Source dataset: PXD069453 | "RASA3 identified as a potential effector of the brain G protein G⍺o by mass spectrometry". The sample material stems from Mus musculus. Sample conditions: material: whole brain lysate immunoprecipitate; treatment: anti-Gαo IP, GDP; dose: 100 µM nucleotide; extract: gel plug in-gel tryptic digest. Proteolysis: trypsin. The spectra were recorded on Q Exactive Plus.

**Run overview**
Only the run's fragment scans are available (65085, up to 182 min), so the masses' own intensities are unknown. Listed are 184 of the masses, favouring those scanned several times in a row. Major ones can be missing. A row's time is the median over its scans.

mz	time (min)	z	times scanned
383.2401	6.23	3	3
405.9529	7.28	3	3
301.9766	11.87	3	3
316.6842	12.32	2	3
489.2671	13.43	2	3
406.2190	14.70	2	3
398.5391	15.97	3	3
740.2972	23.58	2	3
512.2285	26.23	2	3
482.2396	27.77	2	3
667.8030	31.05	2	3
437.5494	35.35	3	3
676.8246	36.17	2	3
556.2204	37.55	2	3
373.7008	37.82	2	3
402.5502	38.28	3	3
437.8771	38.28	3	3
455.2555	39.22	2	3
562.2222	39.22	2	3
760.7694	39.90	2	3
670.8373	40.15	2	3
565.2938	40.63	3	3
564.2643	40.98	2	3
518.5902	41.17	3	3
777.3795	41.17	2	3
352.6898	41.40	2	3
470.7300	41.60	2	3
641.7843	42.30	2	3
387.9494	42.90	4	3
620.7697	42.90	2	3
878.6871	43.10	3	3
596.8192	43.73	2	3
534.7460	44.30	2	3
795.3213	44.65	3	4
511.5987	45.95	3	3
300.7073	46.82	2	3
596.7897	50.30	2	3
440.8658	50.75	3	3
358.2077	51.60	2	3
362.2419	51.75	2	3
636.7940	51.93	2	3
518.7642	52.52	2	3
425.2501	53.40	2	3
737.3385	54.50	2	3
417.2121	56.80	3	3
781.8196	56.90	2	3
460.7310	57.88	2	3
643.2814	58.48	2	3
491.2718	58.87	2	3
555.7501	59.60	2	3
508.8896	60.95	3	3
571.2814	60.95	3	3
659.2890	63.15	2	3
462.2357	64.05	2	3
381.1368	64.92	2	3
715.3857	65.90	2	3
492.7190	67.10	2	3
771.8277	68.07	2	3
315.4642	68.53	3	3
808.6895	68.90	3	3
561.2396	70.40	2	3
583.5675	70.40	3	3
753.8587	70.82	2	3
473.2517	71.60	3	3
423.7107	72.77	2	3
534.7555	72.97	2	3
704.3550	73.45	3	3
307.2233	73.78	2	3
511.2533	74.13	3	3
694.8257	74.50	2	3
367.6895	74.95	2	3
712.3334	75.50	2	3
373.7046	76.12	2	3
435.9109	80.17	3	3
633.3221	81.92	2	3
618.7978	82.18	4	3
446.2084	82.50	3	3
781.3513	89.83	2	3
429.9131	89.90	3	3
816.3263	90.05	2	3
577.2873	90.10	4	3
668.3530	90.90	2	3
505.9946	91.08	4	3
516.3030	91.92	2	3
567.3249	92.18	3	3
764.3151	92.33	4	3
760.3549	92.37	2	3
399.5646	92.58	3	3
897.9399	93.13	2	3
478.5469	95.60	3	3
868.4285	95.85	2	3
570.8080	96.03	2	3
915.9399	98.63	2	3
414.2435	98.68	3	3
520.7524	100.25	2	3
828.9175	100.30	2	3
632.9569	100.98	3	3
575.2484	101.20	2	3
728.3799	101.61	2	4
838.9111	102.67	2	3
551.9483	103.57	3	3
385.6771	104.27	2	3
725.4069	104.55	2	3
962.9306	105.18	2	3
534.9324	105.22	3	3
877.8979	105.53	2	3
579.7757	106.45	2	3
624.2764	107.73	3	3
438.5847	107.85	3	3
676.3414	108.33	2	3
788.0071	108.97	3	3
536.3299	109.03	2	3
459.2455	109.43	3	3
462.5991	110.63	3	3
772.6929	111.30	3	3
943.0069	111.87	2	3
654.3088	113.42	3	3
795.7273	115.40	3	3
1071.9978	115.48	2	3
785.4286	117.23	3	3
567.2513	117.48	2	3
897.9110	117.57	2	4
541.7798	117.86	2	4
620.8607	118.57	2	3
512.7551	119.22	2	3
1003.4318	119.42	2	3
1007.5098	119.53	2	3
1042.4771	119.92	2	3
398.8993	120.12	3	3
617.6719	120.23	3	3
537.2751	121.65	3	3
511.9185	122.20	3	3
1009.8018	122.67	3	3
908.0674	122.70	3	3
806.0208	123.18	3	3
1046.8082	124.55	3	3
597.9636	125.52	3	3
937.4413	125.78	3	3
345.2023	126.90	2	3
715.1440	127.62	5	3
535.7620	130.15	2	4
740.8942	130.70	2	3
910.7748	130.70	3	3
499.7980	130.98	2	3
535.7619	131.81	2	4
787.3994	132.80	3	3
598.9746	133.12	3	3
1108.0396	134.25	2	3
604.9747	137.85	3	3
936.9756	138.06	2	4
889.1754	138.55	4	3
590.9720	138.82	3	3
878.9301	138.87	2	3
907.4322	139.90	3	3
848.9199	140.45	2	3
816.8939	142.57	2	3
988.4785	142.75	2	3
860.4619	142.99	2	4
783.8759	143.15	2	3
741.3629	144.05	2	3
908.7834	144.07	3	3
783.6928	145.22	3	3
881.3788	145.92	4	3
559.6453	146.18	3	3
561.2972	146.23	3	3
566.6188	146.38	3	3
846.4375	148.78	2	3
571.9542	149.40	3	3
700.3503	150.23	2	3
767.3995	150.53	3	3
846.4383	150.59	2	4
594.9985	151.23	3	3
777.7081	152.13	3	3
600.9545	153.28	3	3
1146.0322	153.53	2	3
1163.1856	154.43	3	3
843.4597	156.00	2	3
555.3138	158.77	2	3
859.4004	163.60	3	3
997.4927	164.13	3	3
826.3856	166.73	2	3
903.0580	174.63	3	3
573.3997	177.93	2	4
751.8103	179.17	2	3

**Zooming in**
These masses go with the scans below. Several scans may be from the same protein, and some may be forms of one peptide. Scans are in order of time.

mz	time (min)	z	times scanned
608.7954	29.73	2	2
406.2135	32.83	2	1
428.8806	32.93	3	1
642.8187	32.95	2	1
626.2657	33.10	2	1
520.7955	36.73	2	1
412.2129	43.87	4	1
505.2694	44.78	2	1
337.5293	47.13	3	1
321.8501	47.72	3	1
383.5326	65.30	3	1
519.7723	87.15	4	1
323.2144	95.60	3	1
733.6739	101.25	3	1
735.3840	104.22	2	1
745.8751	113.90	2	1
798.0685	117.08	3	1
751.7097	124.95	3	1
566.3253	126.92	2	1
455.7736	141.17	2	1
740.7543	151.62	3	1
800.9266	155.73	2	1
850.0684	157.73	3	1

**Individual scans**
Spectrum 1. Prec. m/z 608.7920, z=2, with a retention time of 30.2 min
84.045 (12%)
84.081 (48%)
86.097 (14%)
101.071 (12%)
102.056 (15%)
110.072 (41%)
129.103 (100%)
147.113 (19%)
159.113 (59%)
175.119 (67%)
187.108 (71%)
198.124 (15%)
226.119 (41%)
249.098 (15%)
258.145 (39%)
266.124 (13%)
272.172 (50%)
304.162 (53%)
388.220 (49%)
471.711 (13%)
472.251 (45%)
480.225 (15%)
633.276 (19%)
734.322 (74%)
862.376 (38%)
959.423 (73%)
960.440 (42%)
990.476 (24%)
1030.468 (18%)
Explained peaks: 175.119 [y(1) +R], 633.276 [y(5)], 734.322 [y(6) +T], 862.376 [y(7) +Q], 959.423 [y(8) +P], 480.225 [y(8)++], 1030.468 [y(9) +A], 187.108 [b(2) +SV], 258.145 [b(3) +A], 471.711 [y(8)-NH3++], 159.113 [a(2)], 198.124 [int. PQ-CO], 226.119 [int. PQ], 84.045 [immonium Q-NH3], 101.071 [immonium Q]
Candidate: SVAPQTSC(cam)PNR (prob. 0.99)

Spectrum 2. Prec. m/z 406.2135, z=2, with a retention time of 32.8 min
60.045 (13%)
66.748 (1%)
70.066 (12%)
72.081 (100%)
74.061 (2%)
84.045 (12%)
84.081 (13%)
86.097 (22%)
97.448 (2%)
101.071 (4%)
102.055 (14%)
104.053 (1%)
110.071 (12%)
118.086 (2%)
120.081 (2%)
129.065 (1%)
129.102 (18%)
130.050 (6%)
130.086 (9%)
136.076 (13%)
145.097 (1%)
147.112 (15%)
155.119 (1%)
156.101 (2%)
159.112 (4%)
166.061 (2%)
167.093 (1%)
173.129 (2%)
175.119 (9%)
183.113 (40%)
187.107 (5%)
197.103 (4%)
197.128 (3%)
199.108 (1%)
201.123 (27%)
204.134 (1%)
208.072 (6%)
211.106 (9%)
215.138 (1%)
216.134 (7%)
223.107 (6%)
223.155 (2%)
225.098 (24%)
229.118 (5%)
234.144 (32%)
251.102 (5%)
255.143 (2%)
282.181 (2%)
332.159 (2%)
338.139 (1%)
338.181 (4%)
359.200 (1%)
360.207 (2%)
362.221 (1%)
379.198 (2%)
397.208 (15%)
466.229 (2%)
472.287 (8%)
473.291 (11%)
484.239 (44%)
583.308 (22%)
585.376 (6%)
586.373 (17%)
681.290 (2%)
Explained peaks: 147.112 [y(1) +K], 234.144 [y(2) +S], 397.208 [y(3) +Y], 484.239 [y(4) +S], 583.308 [y(5) +V], 229.118 [b(2) +EV], 129.102 [y(1)-H2O], 130.086 [y(1)-NH3], 216.134 [y(2)-H2O], 379.198 [y(3)-H2O], 466.229 [y(4)-H2O], 211.106 [b(2)-H2O], 102.055 [a(1)], 201.123 [a(2)], 159.112 [int. VS-CO], 187.107 [int. VS], 223.107 [int. SY-CO], 251.102 [int. SY], 60.045 [immonium S], 72.081 [immonium V], 84.045 [immonium E-H2O], 84.081 [immonium K-NH3], 136.076 [immonium Y]
Candidate: EVVSYSK (prob. 0.99)

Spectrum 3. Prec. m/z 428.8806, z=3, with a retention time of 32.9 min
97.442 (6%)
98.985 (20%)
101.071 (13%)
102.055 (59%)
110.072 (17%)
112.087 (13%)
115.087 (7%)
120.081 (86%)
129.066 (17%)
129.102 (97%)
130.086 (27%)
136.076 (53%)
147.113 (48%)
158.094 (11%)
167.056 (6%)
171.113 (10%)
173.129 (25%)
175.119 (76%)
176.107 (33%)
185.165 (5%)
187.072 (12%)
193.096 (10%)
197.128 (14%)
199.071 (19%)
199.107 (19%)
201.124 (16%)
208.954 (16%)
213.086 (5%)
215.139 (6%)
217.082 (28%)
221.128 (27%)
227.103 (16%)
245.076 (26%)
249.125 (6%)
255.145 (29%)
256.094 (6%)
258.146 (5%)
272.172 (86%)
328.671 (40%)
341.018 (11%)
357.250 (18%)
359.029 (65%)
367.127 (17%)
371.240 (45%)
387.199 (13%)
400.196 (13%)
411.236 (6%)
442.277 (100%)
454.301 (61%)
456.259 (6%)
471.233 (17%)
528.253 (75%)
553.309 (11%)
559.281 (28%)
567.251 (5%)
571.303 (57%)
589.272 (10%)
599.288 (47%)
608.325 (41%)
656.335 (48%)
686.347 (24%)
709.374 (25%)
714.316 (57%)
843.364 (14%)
Explained peaks: 175.119 [y(1) +R], 272.172 [y(2) +P], 371.240 [y(3) +V], 442.277 [y(4) +A], 686.347 [y(6) +DE], 400.196 [b(4)], 471.233 [b(5) +A], 528.253 [b(6) +G], 599.288 [b(7) +A], 714.316 [b(8) +D], 843.364 [b(9) +E], 158.094 [y(1)-NH3], 255.145 [y(2)-NH3], 553.309 [y(5)-H2O], 102.055 [immonium E], 112.087 [immonium R-NH3]
Candidate: ARGDAGADEAVPR (prob. 0.99)

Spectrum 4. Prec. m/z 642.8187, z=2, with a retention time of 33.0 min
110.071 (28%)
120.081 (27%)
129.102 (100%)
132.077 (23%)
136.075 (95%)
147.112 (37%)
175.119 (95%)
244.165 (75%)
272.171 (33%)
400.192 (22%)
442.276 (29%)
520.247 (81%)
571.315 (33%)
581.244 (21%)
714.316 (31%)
The same neutral mass as scan 3, at another charge and at about the same time. Shared peaks include that scan's b(4), b(8), y(1), y(2) and y(4).
Explained peaks: 175.119 [y(1) +R], 272.171 [y(2) +P], 442.276 [y(4) +AV], 571.315 [y(5) +E], 400.192 [b(4)], 714.316 [b(8)], 520.247 [y(11)-H2O++]
Candidate: ARGDAGADEAVPR (prob. 0.90)

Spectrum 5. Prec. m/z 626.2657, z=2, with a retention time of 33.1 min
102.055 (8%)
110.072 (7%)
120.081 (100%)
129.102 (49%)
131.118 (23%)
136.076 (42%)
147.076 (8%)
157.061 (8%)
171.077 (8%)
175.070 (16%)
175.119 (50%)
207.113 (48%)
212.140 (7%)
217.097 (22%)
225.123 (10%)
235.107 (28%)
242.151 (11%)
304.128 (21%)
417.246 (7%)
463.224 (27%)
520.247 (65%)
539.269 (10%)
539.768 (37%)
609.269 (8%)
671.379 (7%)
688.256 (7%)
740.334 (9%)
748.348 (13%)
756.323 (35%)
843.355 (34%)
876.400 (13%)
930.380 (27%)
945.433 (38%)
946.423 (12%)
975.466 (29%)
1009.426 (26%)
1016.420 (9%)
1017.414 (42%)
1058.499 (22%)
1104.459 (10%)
Explained peaks: no ion series assigned
Candidate: no peptide assigned

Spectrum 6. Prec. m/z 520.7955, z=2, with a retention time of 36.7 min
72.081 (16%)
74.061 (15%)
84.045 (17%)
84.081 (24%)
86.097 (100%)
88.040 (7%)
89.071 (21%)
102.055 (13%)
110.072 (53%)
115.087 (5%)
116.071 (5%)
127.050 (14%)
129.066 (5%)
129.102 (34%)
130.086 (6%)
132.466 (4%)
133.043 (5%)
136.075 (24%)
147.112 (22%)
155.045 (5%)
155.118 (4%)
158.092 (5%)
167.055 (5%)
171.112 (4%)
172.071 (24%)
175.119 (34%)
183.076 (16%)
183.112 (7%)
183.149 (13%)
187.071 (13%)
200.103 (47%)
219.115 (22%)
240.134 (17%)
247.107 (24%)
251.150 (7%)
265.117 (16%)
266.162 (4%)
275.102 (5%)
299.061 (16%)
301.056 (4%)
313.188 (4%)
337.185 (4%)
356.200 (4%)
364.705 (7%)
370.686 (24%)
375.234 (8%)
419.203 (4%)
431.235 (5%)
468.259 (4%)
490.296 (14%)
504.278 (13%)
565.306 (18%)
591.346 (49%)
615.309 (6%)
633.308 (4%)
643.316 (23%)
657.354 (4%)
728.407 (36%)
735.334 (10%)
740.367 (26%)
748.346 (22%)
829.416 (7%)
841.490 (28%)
Explained peaks: 175.119 [y(1) +R], 490.296 [y(4) +TTL], 591.346 [y(5) +T], 728.407 [y(6) +H], 364.705 [y(6)++], 841.490 [y(7) +L], 200.103 [b(2) +AQ], 313.188 [b(3) +L], 158.092 [y(1)-NH3], 183.076 [b(2)-NH3], 74.061 [immonium T], 84.045 [immonium Q-NH3], 86.097 [immonium L/I], 110.072 [immonium H]
Candidate: AQLHTTTLR (prob. 0.99)

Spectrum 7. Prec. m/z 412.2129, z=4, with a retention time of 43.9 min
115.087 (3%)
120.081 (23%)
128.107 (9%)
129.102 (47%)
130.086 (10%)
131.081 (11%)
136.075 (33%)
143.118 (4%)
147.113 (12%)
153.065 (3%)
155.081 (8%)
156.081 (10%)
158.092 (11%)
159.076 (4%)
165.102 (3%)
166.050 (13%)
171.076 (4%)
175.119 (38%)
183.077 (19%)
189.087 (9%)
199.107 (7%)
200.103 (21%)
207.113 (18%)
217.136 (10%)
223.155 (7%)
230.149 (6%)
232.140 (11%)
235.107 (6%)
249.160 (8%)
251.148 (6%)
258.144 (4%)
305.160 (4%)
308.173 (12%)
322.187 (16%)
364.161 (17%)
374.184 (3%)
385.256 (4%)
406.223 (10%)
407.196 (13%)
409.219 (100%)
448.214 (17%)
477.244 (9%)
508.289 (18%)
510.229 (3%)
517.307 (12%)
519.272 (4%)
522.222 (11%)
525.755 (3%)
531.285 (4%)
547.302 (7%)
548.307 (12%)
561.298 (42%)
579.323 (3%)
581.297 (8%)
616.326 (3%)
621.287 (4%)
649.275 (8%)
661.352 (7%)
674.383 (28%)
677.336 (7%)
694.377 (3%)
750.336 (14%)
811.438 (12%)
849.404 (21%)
Explained peaks: 175.119 [y(1) +R], 322.187 [y(2) +F], 409.219 [y(3) +S], 508.289 [y(4) +V], 579.323 [y(5) +A], 308.173 [b(3) +VAH], 510.229 [b(5) +SD], 158.092 [y(1)-NH3], 305.160 [y(2)-NH3], 621.287 [b(6)-NH3], 525.755 [b(11)-NH3++], 143.118 [a(2)], 258.144 [int. SAV], 120.081 [immonium F]
Candidate: VAHSDKPGSTSAVSFR (prob. 0.90)

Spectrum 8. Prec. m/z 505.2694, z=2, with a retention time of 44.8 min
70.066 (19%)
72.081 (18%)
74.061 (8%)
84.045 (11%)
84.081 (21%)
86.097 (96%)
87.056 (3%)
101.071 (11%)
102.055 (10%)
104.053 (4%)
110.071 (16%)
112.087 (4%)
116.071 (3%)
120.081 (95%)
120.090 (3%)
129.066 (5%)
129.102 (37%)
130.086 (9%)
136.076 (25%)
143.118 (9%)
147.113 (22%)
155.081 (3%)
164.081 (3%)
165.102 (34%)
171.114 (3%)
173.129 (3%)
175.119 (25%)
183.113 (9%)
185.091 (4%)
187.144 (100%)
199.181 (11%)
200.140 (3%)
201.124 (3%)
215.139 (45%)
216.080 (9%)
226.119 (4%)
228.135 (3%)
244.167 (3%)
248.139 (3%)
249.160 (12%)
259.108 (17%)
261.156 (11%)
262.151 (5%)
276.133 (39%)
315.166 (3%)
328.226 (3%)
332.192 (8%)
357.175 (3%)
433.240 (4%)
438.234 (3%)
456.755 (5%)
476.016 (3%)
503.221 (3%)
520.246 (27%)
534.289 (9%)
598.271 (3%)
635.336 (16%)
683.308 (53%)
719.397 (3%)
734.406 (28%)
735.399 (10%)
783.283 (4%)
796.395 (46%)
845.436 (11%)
Explained peaks: 147.113 [y(1) +K], 261.156 [y(2) +N], 332.192 [y(3) +A], 433.240 [y(4) +T], 534.289 [y(5) +T], 635.336 [y(6) +T], 734.406 [y(7) +V], 276.133 [b(2) +FQ], 129.102 [y(1)-H2O], 130.086 [y(1)-NH3], 315.166 [y(3)-NH3], 845.436 [y(8)-NH3], 259.108 [b(2)-NH3], 248.139 [a(2)], 72.081 [immonium V], 74.061 [immonium T], 84.045 [immonium Q-NH3], 84.081 [immonium K-NH3], 87.056 [immonium N], 101.071 [immonium Q], 120.081 [immonium F]
Candidate: FQVTTTANK (prob. 0.99)

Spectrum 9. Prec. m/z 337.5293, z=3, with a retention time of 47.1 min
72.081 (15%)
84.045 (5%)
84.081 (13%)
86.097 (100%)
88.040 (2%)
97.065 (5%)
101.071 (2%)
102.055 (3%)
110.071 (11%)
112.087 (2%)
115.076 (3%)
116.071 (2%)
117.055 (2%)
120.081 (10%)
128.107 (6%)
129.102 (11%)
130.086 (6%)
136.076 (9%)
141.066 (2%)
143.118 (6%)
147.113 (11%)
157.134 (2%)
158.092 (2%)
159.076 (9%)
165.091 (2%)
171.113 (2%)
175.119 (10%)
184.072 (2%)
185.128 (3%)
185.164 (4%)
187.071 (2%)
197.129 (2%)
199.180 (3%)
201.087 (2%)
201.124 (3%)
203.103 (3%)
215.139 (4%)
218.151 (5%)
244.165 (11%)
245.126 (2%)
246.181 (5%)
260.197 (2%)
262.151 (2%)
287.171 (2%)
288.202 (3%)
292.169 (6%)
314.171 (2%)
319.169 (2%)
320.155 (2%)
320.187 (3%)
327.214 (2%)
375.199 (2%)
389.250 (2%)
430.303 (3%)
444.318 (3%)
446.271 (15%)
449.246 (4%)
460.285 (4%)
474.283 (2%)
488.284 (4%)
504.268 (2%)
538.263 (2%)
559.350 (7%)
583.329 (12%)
Explained peaks: 175.119 [y(1) +R], 288.202 [y(2) +L], 389.250 [y(3) +T], 446.271 [y(4) +G], 583.329 [y(5) +H], 292.169 [y(5)++], 449.246 [y(9)++], 171.113 [b(2) +LG], 158.092 [y(1)-NH3], 143.118 [a(2)], 141.066 [int. GT-H2O], 159.076 [int. GT], 197.129 [int. TL-H2O], 215.139 [int. TL], 86.097 [immonium L/I], 110.071 [immonium H], 112.087 [immonium R-NH3]
Candidate: LGSGLHGTLR (prob. 0.99)

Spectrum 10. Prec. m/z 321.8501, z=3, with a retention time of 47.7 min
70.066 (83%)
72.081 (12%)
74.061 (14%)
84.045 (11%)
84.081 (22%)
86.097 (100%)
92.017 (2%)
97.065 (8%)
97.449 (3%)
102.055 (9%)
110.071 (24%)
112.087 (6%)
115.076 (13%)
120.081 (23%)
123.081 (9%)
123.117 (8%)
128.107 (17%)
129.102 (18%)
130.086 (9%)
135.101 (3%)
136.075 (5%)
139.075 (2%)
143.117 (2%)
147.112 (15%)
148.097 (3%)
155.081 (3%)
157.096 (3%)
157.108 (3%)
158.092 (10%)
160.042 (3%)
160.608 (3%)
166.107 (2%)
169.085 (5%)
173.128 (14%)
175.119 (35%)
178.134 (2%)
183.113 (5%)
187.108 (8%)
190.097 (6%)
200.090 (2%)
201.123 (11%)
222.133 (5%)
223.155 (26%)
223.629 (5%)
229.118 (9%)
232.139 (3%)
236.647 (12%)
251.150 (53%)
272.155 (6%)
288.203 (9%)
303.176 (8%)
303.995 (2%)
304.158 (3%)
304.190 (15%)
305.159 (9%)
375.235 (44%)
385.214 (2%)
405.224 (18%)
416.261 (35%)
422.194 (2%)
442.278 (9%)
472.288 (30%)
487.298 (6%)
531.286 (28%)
Explained peaks: 175.119 [y(1) +R], 288.203 [y(2) +I], 375.235 [y(3) +S], 472.288 [y(4) +P], 236.647 [y(4)++], 251.150 [b(2) +HL], 405.224 [b(4) +PG], 157.108 [y(1)-H2O], 158.092 [y(1)-NH3], 223.155 [a(2)], 155.081 [int. PG], 173.128 [int. SI-CO], 183.113 [int. SI-H2O], 201.123 [int. SI], 70.066 [immonium P], 86.097 [immonium L/I], 110.071 [immonium H], 112.087 [immonium R-NH3]
Candidate: HLPGSPSIR (prob. 0.99)

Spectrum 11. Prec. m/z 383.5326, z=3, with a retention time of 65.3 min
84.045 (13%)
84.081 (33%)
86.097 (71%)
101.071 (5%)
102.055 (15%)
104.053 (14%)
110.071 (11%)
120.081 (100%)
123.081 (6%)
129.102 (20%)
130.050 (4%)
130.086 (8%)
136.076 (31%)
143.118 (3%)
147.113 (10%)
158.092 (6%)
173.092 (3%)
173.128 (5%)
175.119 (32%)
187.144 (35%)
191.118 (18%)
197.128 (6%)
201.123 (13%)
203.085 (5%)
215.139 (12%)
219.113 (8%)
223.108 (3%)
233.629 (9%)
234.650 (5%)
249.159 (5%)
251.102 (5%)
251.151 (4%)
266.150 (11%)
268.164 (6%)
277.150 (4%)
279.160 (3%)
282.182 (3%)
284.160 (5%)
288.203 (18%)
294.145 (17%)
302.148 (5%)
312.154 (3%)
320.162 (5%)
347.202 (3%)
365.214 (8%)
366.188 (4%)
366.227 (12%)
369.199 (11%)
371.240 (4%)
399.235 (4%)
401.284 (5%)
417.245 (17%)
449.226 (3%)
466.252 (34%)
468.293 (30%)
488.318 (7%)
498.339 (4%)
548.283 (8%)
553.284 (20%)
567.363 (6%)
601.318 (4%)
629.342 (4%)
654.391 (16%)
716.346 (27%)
Explained peaks: 175.119 [y(1) +R], 369.199 [y(3) +GH], 466.252 [y(4) +P], 233.629 [y(4)++], 553.284 [y(5) +S], 716.346 [y(6) +Y], 277.150 [y(7)+++ +L], 219.113 [b(2) +FA], 320.162 [b(3) +T], 158.092 [y(1)-NH3], 449.226 [y(4)-NH3], 302.148 [b(3)-H2O], 191.118 [a(2)], 173.092 [int. AT], 187.144 [int. TL-CO], 197.128 [int. TL-H2O], 215.139 [int. TL], 223.108 [int. YS-CO], 251.102 [int. YS], 86.097 [immonium L/I], 110.071 [immonium H], 120.081 [immonium F], 136.076 [immonium Y]
Candidate: FATLYSPGHR (prob. 0.99)

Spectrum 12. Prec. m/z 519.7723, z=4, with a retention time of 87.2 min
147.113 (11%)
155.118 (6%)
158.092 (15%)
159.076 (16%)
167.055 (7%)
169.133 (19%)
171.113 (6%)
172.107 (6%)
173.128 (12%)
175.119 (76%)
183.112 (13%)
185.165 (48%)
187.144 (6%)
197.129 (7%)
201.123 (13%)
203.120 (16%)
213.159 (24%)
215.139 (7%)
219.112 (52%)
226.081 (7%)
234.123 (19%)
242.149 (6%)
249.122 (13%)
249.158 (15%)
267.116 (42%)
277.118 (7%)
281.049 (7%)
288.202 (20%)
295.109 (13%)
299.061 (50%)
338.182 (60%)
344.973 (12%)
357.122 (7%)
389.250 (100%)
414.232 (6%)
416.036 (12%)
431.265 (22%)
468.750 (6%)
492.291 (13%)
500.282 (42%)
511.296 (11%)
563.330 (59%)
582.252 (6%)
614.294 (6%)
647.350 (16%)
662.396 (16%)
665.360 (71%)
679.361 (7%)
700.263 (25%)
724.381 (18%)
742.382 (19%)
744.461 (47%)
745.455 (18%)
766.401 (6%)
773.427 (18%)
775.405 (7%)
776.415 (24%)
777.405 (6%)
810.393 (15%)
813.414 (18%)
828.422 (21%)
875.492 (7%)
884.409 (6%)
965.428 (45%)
Explained peaks: 175.119 [y(1) +R], 288.202 [y(2) +L], 389.250 [y(3) +T], 665.360 [y(5) +FE], 828.422 [y(6) +Y], 213.159 [b(2) +VL], 766.401 [b(6)], 158.092 [y(1)-NH3], 500.282 [y(4)-H2O], 647.350 [y(5)-H2O], 185.165 [a(2)]
Candidate: VLQC(cam)HKPVQASYFETLR (prob. 0.90)

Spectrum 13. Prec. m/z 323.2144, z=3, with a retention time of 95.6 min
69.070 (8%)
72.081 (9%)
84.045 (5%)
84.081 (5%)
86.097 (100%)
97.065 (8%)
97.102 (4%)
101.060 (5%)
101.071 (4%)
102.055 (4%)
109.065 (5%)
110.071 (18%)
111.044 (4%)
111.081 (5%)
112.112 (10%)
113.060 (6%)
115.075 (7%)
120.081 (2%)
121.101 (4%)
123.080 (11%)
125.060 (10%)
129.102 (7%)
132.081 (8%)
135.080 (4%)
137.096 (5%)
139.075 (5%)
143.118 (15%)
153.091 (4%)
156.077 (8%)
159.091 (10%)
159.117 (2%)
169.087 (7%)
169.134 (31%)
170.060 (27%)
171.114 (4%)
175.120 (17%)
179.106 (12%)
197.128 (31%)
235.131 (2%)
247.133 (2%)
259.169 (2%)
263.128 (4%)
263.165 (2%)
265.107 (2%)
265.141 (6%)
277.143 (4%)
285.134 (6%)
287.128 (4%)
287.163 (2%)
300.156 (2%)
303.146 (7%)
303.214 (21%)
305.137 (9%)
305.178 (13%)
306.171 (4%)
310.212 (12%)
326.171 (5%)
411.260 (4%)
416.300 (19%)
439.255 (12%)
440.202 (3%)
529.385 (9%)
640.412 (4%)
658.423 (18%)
Explained peaks: 175.120 [y(1) +R], 303.214 [y(2) +K], 416.300 [y(3) +I], 529.385 [y(4) +I], 658.423 [y(5) +E], 197.128 [b(2) +(+26)-IG], 310.212 [b(3) +I], 439.255 [b(4) +E], 640.412 [y(5)-H2O], 112.112 [a(1)], 169.134 [a(2)], 411.260 [a(4)], 143.118 [int. GI-CO], 171.114 [int. GI], 300.156 [int. GIE], 84.045 [immonium E-H2O], 84.081 [immonium K-NH3], 86.097 [immonium L/I], 102.055 [immonium E]
Candidate: (+26)-IGIEIIKR (prob. 0.90)

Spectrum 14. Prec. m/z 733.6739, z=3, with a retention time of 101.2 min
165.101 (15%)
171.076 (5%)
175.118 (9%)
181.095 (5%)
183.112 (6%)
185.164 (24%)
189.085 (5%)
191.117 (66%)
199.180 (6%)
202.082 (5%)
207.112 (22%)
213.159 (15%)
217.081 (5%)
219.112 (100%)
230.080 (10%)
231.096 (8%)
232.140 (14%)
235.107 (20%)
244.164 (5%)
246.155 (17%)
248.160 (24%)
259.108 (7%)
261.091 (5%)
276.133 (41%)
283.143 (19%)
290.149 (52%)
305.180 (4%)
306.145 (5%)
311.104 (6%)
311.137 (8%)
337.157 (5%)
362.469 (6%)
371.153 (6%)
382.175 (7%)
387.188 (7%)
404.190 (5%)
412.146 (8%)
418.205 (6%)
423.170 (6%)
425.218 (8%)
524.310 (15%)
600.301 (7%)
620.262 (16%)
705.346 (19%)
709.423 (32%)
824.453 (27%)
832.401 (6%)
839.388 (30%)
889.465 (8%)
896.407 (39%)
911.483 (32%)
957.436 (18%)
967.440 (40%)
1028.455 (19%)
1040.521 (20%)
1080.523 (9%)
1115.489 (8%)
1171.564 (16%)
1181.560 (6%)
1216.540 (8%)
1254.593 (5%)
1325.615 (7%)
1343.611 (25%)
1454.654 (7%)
Explained peaks: 248.160 [y(2) +TK], 524.310 [y(4) +YI], 709.423 [y(6) +GK], 824.453 [y(7) +N(deam)], 911.483 [y(8) +S], 1040.521 [y(9) +E], 1171.564 [y(10) +M], 1343.611 [y(12) +GD], 219.112 [b(2) +FA], 290.149 [b(3) +A], 1454.654 [y(13)-NH3], 191.117 [a(2)], 189.085 [int. ES-CO], 207.112 [int. AY-CO], 217.081 [int. ES], 235.107 [int. AY], 261.091 [int. ME], 276.133 [int. FQ], 283.143 [int. YF-CO], 306.145 [int. AAY], 311.137 [int. YF], 382.175 [int. AYF], 404.190 [int. FQQ]
Candidate: FAAYFQQGDMESN(deam)GKYITK (prob. 0.99)

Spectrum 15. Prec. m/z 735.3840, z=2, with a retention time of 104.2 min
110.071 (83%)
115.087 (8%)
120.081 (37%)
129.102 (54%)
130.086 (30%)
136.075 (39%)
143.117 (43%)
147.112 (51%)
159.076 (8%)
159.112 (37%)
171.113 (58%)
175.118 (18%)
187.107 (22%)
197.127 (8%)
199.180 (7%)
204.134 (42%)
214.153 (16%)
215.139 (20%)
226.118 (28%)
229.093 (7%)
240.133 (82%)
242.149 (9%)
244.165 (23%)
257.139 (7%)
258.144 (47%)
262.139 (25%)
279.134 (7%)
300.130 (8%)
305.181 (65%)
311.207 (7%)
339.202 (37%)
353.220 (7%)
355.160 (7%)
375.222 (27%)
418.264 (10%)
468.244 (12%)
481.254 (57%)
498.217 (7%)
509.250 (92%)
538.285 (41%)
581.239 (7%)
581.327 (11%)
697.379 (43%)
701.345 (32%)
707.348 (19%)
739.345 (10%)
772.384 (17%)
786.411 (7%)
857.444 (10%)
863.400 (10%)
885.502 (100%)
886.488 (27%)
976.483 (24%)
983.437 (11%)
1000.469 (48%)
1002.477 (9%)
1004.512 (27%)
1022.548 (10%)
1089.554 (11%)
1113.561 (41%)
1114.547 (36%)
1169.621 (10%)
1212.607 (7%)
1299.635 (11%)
Explained peaks: 147.112 [y(1) +K], 262.139 [y(2) +D], 375.222 [y(3) +L], 538.285 [y(4) +Y], 701.345 [y(5) +Y], 772.384 [y(6) +A], 1000.469 [y(8) +NN], 1113.561 [y(9) +L], 1212.607 [y(10) +V], 1299.635 [y(11) +S], 171.113 [b(2) +VA], 258.144 [b(3) +S], 129.102 [y(1)-H2O], 130.086 [y(1)-NH3], 983.437 [y(8)-NH3], 240.133 [b(3)-H2O], 339.202 [b(4)-H2O], 143.117 [a(2)], 300.130 [int. NNA], 136.075 [immonium Y]
Candidate: VASVLNNAYYLDK (prob. 0.99)

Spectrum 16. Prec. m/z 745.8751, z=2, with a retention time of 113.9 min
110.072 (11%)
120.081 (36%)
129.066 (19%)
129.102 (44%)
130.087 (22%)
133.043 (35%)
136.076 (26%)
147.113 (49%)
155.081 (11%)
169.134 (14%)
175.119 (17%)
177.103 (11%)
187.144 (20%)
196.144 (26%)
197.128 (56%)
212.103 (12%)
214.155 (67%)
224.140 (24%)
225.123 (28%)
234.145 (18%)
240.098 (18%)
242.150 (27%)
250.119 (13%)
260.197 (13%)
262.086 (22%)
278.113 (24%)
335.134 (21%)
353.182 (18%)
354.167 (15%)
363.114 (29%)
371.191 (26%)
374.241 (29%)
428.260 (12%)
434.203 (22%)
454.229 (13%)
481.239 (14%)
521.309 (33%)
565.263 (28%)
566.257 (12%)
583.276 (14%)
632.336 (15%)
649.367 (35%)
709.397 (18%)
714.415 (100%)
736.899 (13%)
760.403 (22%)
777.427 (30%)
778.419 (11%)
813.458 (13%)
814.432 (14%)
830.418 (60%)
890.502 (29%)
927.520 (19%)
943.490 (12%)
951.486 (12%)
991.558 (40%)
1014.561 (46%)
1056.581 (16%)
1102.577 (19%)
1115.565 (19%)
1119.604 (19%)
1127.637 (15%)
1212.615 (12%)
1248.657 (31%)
Explained peaks: 175.119 [y(1) +R], 714.415 [y(6)], 927.520 [y(8) +NV], 1014.561 [y(9) +S], 1127.637 [y(10) +L], 363.114 [b(3) +MAC(cam)], 133.043 [immonium C(cam)]
Candidate: MAC(cam)LSNVPIESLR at M+1 (prob. 0.65) or something unlisted (prob. 0.35)

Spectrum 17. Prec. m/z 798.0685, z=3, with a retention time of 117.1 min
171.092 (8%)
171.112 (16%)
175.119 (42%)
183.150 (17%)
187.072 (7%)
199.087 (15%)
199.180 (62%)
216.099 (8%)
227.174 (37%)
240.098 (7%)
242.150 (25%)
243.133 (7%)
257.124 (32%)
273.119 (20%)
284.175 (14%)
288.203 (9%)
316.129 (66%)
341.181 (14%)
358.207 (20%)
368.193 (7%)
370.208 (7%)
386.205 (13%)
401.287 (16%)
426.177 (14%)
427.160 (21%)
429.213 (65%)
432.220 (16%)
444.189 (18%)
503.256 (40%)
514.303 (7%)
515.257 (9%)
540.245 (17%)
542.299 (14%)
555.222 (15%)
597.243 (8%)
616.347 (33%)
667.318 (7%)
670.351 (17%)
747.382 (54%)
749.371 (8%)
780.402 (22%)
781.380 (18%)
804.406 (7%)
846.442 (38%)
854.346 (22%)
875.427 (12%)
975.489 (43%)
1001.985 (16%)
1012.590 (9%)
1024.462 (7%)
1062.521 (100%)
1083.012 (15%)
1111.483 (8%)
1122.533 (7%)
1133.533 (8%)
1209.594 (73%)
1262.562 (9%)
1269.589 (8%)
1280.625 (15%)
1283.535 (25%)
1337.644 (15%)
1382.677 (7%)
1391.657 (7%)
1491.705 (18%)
Explained peaks: 175.119 [y(1) +R], 288.203 [y(2) +L], 401.287 [y(3) +L], 804.406 [y(6) +C(cam)QD], 875.427 [y(7) +A], 1133.533 [y(9) +EE], 1262.562 [y(10) +E], 1491.705 [y(12) +TK], 1083.012 [y(18)++], 227.174 [b(2) +IL], 429.213 [y(7)-H2O++], 199.180 [a(2)]
Candidate: ILYNGPEITKEEEAC(cam)QDLLR at M+1 (prob. 0.90)

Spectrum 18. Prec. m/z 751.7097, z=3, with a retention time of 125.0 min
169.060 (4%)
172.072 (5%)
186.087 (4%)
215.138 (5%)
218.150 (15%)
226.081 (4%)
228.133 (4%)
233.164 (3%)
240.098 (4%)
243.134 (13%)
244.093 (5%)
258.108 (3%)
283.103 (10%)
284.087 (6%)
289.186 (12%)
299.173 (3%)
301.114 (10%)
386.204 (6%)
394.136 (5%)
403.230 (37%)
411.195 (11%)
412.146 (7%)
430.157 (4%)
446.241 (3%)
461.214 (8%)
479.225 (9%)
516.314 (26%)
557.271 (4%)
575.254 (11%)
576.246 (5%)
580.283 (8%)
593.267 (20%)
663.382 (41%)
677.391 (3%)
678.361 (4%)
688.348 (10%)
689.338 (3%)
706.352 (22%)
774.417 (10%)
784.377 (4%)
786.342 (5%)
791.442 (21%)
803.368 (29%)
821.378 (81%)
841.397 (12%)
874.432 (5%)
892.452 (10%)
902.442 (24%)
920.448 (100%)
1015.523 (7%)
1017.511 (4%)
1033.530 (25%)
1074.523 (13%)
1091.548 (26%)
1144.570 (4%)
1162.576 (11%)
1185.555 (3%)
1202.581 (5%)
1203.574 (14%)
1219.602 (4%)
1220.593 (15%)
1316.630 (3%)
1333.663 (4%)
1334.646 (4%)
Explained peaks: 218.150 [y(2) +AK], 289.186 [y(3) +A], 403.230 [y(4) +N], 516.314 [y(5) +I], 663.382 [y(6) +F], 791.442 [y(7) +Q], 1091.548 [y(10) +GNE], 1220.593 [y(11) +E], 479.225 [b(4)], 593.267 [b(5) +N], 706.352 [b(6) +I], 821.378 [b(7) +D], 411.195 [b(7)++], 920.448 [b(8) +V], 1033.530 [b(9) +L], 1162.576 [b(10) +E], 1219.602 [b(11) +G], 386.204 [y(4)-NH3], 774.417 [y(7)-NH3], 1074.523 [y(10)-NH3], 1203.574 [y(11)-NH3], 461.214 [b(4)-H2O], 575.254 [b(5)-H2O], 576.246 [b(5)-NH3], 688.348 [b(6)-H2O], 803.368 [b(7)-H2O], 902.442 [b(8)-H2O], 1015.523 [b(9)-H2O], 1144.570 [b(10)-H2O], 678.361 [a(6)], 892.452 [a(8)], 172.072 [int. GN], 186.087 [int. NA], 215.138 [int. LE-CO], 226.081 [int. NE-H2O], 228.133 [int. NI], 240.098 [int. EQ-H2O], 243.134 [int. LE], 244.093 [int. NE], 258.108 [int. EQ], 283.103 [int. EGN-H2O], 299.173 [int. INA], 301.114 [int. EGN], 430.157 [int. EGNE], 446.241 [int. FINA]
Candidate: (ac)-LGEHNIDVLEGNEQFINAAK (prob. 0.75) or something unlisted (prob. 0.25)

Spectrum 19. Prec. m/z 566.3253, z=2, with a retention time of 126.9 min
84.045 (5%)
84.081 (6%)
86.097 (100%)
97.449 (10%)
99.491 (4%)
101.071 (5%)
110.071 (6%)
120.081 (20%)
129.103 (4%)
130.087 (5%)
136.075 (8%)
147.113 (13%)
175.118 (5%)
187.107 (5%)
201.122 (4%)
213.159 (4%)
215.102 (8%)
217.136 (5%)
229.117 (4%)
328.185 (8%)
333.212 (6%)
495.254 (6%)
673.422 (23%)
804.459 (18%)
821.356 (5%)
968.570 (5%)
Explained peaks: 147.113 [y(1) +K], 333.212 [y(3) +SV], 673.422 [y(7)], 804.459 [y(8) +M], 215.102 [b(2) +VD], 328.185 [b(3) +I], 129.103 [y(1)-H2O], 130.087 [y(1)-NH3], 187.107 [a(2)], 201.122 [int. IS], 213.159 [int. VI], 229.117 [int. DI], 84.081 [immonium K-NH3], 86.097 [immonium L/I]
Candidate: VDIMGAVISVK (prob. 0.90)

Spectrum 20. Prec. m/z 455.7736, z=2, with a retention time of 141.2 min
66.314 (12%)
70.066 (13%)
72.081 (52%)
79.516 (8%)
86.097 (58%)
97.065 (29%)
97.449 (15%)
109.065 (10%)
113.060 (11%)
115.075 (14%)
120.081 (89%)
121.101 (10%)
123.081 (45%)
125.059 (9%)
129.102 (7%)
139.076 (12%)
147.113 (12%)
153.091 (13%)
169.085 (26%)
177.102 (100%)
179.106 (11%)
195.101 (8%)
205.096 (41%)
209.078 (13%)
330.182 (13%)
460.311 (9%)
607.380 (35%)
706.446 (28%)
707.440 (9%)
Explained peaks: 147.113 [y(1) +K], 460.311 [y(4) +SLI], 607.380 [y(5) +F], 706.446 [y(6) +V], 205.096 [b(2) +GF], 129.102 [y(1)-H2O], 177.102 [a(2)], 72.081 [immonium V], 86.097 [immonium L/I], 120.081 [immonium F]
Candidate: GFVFSLIK (prob. 0.99)

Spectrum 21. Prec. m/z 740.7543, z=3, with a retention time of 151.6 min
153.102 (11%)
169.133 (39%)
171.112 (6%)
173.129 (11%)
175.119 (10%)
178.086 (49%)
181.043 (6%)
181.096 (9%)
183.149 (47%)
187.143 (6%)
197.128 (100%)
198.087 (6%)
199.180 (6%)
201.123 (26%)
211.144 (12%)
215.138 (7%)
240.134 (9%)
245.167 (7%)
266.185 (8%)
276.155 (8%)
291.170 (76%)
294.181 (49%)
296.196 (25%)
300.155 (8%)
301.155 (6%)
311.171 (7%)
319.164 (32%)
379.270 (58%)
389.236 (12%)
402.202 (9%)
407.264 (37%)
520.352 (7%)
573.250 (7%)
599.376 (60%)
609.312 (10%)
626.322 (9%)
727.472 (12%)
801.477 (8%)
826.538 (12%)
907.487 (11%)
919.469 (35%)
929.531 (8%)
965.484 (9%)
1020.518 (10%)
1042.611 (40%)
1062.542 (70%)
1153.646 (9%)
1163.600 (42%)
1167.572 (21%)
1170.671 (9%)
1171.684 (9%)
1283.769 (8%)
Explained peaks: 276.155 [y(2) +EK], 389.236 [y(3) +L], 599.376 [y(5) +PI], 727.472 [y(6) +K], 826.538 [y(7) +V], 1042.611 [y(9) +SE], 1170.671 [y(10) +Q], 197.128 [b(2) +(+26)-IG], 294.181 [b(3) +P], 407.264 [b(4) +I], 520.352 [b(5) +L], 1153.646 [y(10)-NH3], 169.133 [a(2)], 266.185 [a(3)], 379.270 [a(4)], 1171.684 [y(10) M+1]
Candidate: (+26)-IGPILDNSTLQSEVKPILEK (prob. 0.90)

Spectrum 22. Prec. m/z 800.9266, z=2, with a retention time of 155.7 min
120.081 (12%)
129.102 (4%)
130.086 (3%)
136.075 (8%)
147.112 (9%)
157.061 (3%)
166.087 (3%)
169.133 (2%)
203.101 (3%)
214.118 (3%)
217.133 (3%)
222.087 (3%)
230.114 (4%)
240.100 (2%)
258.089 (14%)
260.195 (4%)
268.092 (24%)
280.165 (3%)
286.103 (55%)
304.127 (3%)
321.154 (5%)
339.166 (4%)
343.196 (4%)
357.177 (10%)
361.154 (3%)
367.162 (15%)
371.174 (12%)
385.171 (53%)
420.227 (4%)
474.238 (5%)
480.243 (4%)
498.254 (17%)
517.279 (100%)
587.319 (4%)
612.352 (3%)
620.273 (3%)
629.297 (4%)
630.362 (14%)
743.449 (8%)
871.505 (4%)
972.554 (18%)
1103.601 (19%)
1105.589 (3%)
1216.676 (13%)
Explained peaks: 147.112 [y(1) +K], 260.195 [y(2) +I], 420.227 [y(3) +C(cam)], 517.279 [y(4) +P], 630.362 [y(5) +L], 743.449 [y(6) +I], 871.505 [y(7) +Q], 972.554 [y(8) +T], 1103.601 [y(9) +M], 1216.676 [y(10) +I], 286.103 [b(2) +(ac)-EN], 385.171 [b(3) +V], 498.254 [b(4) +I], 629.297 [b(5) +M], 129.102 [y(1)-H2O], 130.086 [y(1)-NH3], 268.092 [b(2)-H2O], 367.162 [b(3)-H2O], 480.243 [b(4)-H2O], 357.177 [a(3)], 214.118 [int. NV], 230.114 [int. TQ], 258.089 [int. PC(cam)], 343.196 [int. TQI], 361.154 [int. MTQ], 371.174 [int. LPC(cam)], 474.238 [int. IMTQ]
Candidate: (ac)-ENVIMTQILPC(cam)IK (prob. 0.85) or something unlisted (prob. 0.15)

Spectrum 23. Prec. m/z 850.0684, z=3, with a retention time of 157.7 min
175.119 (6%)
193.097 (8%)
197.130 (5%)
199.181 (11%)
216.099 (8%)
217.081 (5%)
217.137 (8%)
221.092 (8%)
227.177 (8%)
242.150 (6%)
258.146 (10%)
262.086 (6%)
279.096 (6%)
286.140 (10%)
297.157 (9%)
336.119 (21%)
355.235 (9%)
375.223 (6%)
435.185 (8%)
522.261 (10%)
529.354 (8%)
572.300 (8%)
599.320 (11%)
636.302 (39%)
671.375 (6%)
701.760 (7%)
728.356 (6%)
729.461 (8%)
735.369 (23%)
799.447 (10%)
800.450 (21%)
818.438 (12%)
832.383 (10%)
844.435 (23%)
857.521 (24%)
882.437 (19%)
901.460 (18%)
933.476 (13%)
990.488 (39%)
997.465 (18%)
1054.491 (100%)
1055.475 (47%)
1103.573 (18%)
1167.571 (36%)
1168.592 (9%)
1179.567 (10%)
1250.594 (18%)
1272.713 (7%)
Explained peaks: 375.223 [y(3) +VEK], 522.261 [y(4) +M(ox)], 636.302 [y(5) +N], 735.369 [y(6) +V], 882.437 [y(7) +F], 997.465 [y(8) +D], 1054.491 [y(9) +G], 1167.571 [y(10) +L], 227.177 [b(2) +IL], 355.235 [b(3) +Q], 844.435 [b(8)], 901.460 [b(9) +G], 1179.567 [b(11) +YD], 1250.594 [b(12) +A], 258.146 [y(2)-H2O], 572.300 [y(5)-CH4SO], 671.375 [y(6)-CH4SO], 818.438 [y(7)-CH4SO], 990.488 [y(9)-CH4SO], 1103.573 [y(10)-CH4SO], 728.356 [b(7)-NH3], 199.181 [a(2)], 193.097 [int. GY-CO], 216.099 [int. QS], 217.081 [int. SE], 221.092 [int. GY], 242.150 [int. LQ], 262.086 [int. NM(ox)], 279.096 [int. YD], 286.140 [int. EVG], 336.119 [int. GYD], 435.185 [int. VGYD]
Candidate: ILQSSSEVGYDAMLGDFVNM(ox)VEK (prob. 0.99)

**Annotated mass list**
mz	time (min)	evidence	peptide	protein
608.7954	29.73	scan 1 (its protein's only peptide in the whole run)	SVAPQTSC(cam)PNR	Anks1b (rests on one peptide)
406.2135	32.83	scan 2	EVVSYSK	Dync1i1 (or a close relative)
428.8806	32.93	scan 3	ARGDAGADEAVPR	Frrs1l
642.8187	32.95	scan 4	ARGDAGADEAVPR	Frrs1l
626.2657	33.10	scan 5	unknown	-
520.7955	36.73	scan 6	AQLHTTTLR	Fn3k
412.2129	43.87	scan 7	VAHSDKPGSTSAVSFR	Vapa
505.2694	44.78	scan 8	FQVTTTANK	Wnk1
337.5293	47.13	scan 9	LGSGLHGTLR	Hectd4
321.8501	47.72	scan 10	HLPGSPSIR	Ank2
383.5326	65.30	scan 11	FATLYSPGHR	Endod1
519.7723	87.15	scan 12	VLQC(cam)HKPVQASYFETLR	Nudt3
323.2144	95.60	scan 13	(+26)-IGIEIIKR	Hspd1
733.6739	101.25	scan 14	FAAYFQQGDMESN(deam)GKYITK	Gpi
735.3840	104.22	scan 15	VASVLNNAYYLDK	Tenm2
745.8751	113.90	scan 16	MAC(cam)LSNVPIESLR at M+1 (uncertain)	Hectd4, if the peptide is right
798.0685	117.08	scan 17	ILYNGPEITKEEEAC(cam)QDLLR at M+1	Hectd4
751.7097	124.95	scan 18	(ac)-LGEHNIDVLEGNEQFINAAK (uncertain)	Trypsin (P00761) of Sus scrofa, a contaminant, if the peptide is right
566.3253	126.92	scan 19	VDIMGAVISVK	Stn1
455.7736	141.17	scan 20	GFVFSLIK	Dock7
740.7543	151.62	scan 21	(+26)-IGPILDNSTLQSEVKPILEK	Ppp2r1a
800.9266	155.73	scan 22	(ac)-ENVIMTQILPC(cam)IK	Ppp2r1a
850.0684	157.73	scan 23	ILQSSSEVGYDAMLGDFVNM(ox)VEK	Hspd1

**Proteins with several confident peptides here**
- Scans 9 and 17: 2 peptides of HECT domain E3 ubiquitin protein ligase 4 (Hectd4, E9Q2E4). These scans cover residues 336-345 and 1215-1234 of its 4418 residues. Scan 16 may belong here too.
- Scans 13 and 23: 2 peptides of 60 kDa heat shock protein, mitochondrial (Hspd1, P63038). These scans cover residues 463-470 and 494-516 of its 573 residues.
- Scans 21 and 22: 2 peptides of Serine/threonine-protein phosphatase 2A 65 kDa regulatory subunit A alpha isoform (Ppp2r1a, Q76MZ3). These scans cover residues 319-331 and 547-566 of its 589 residues.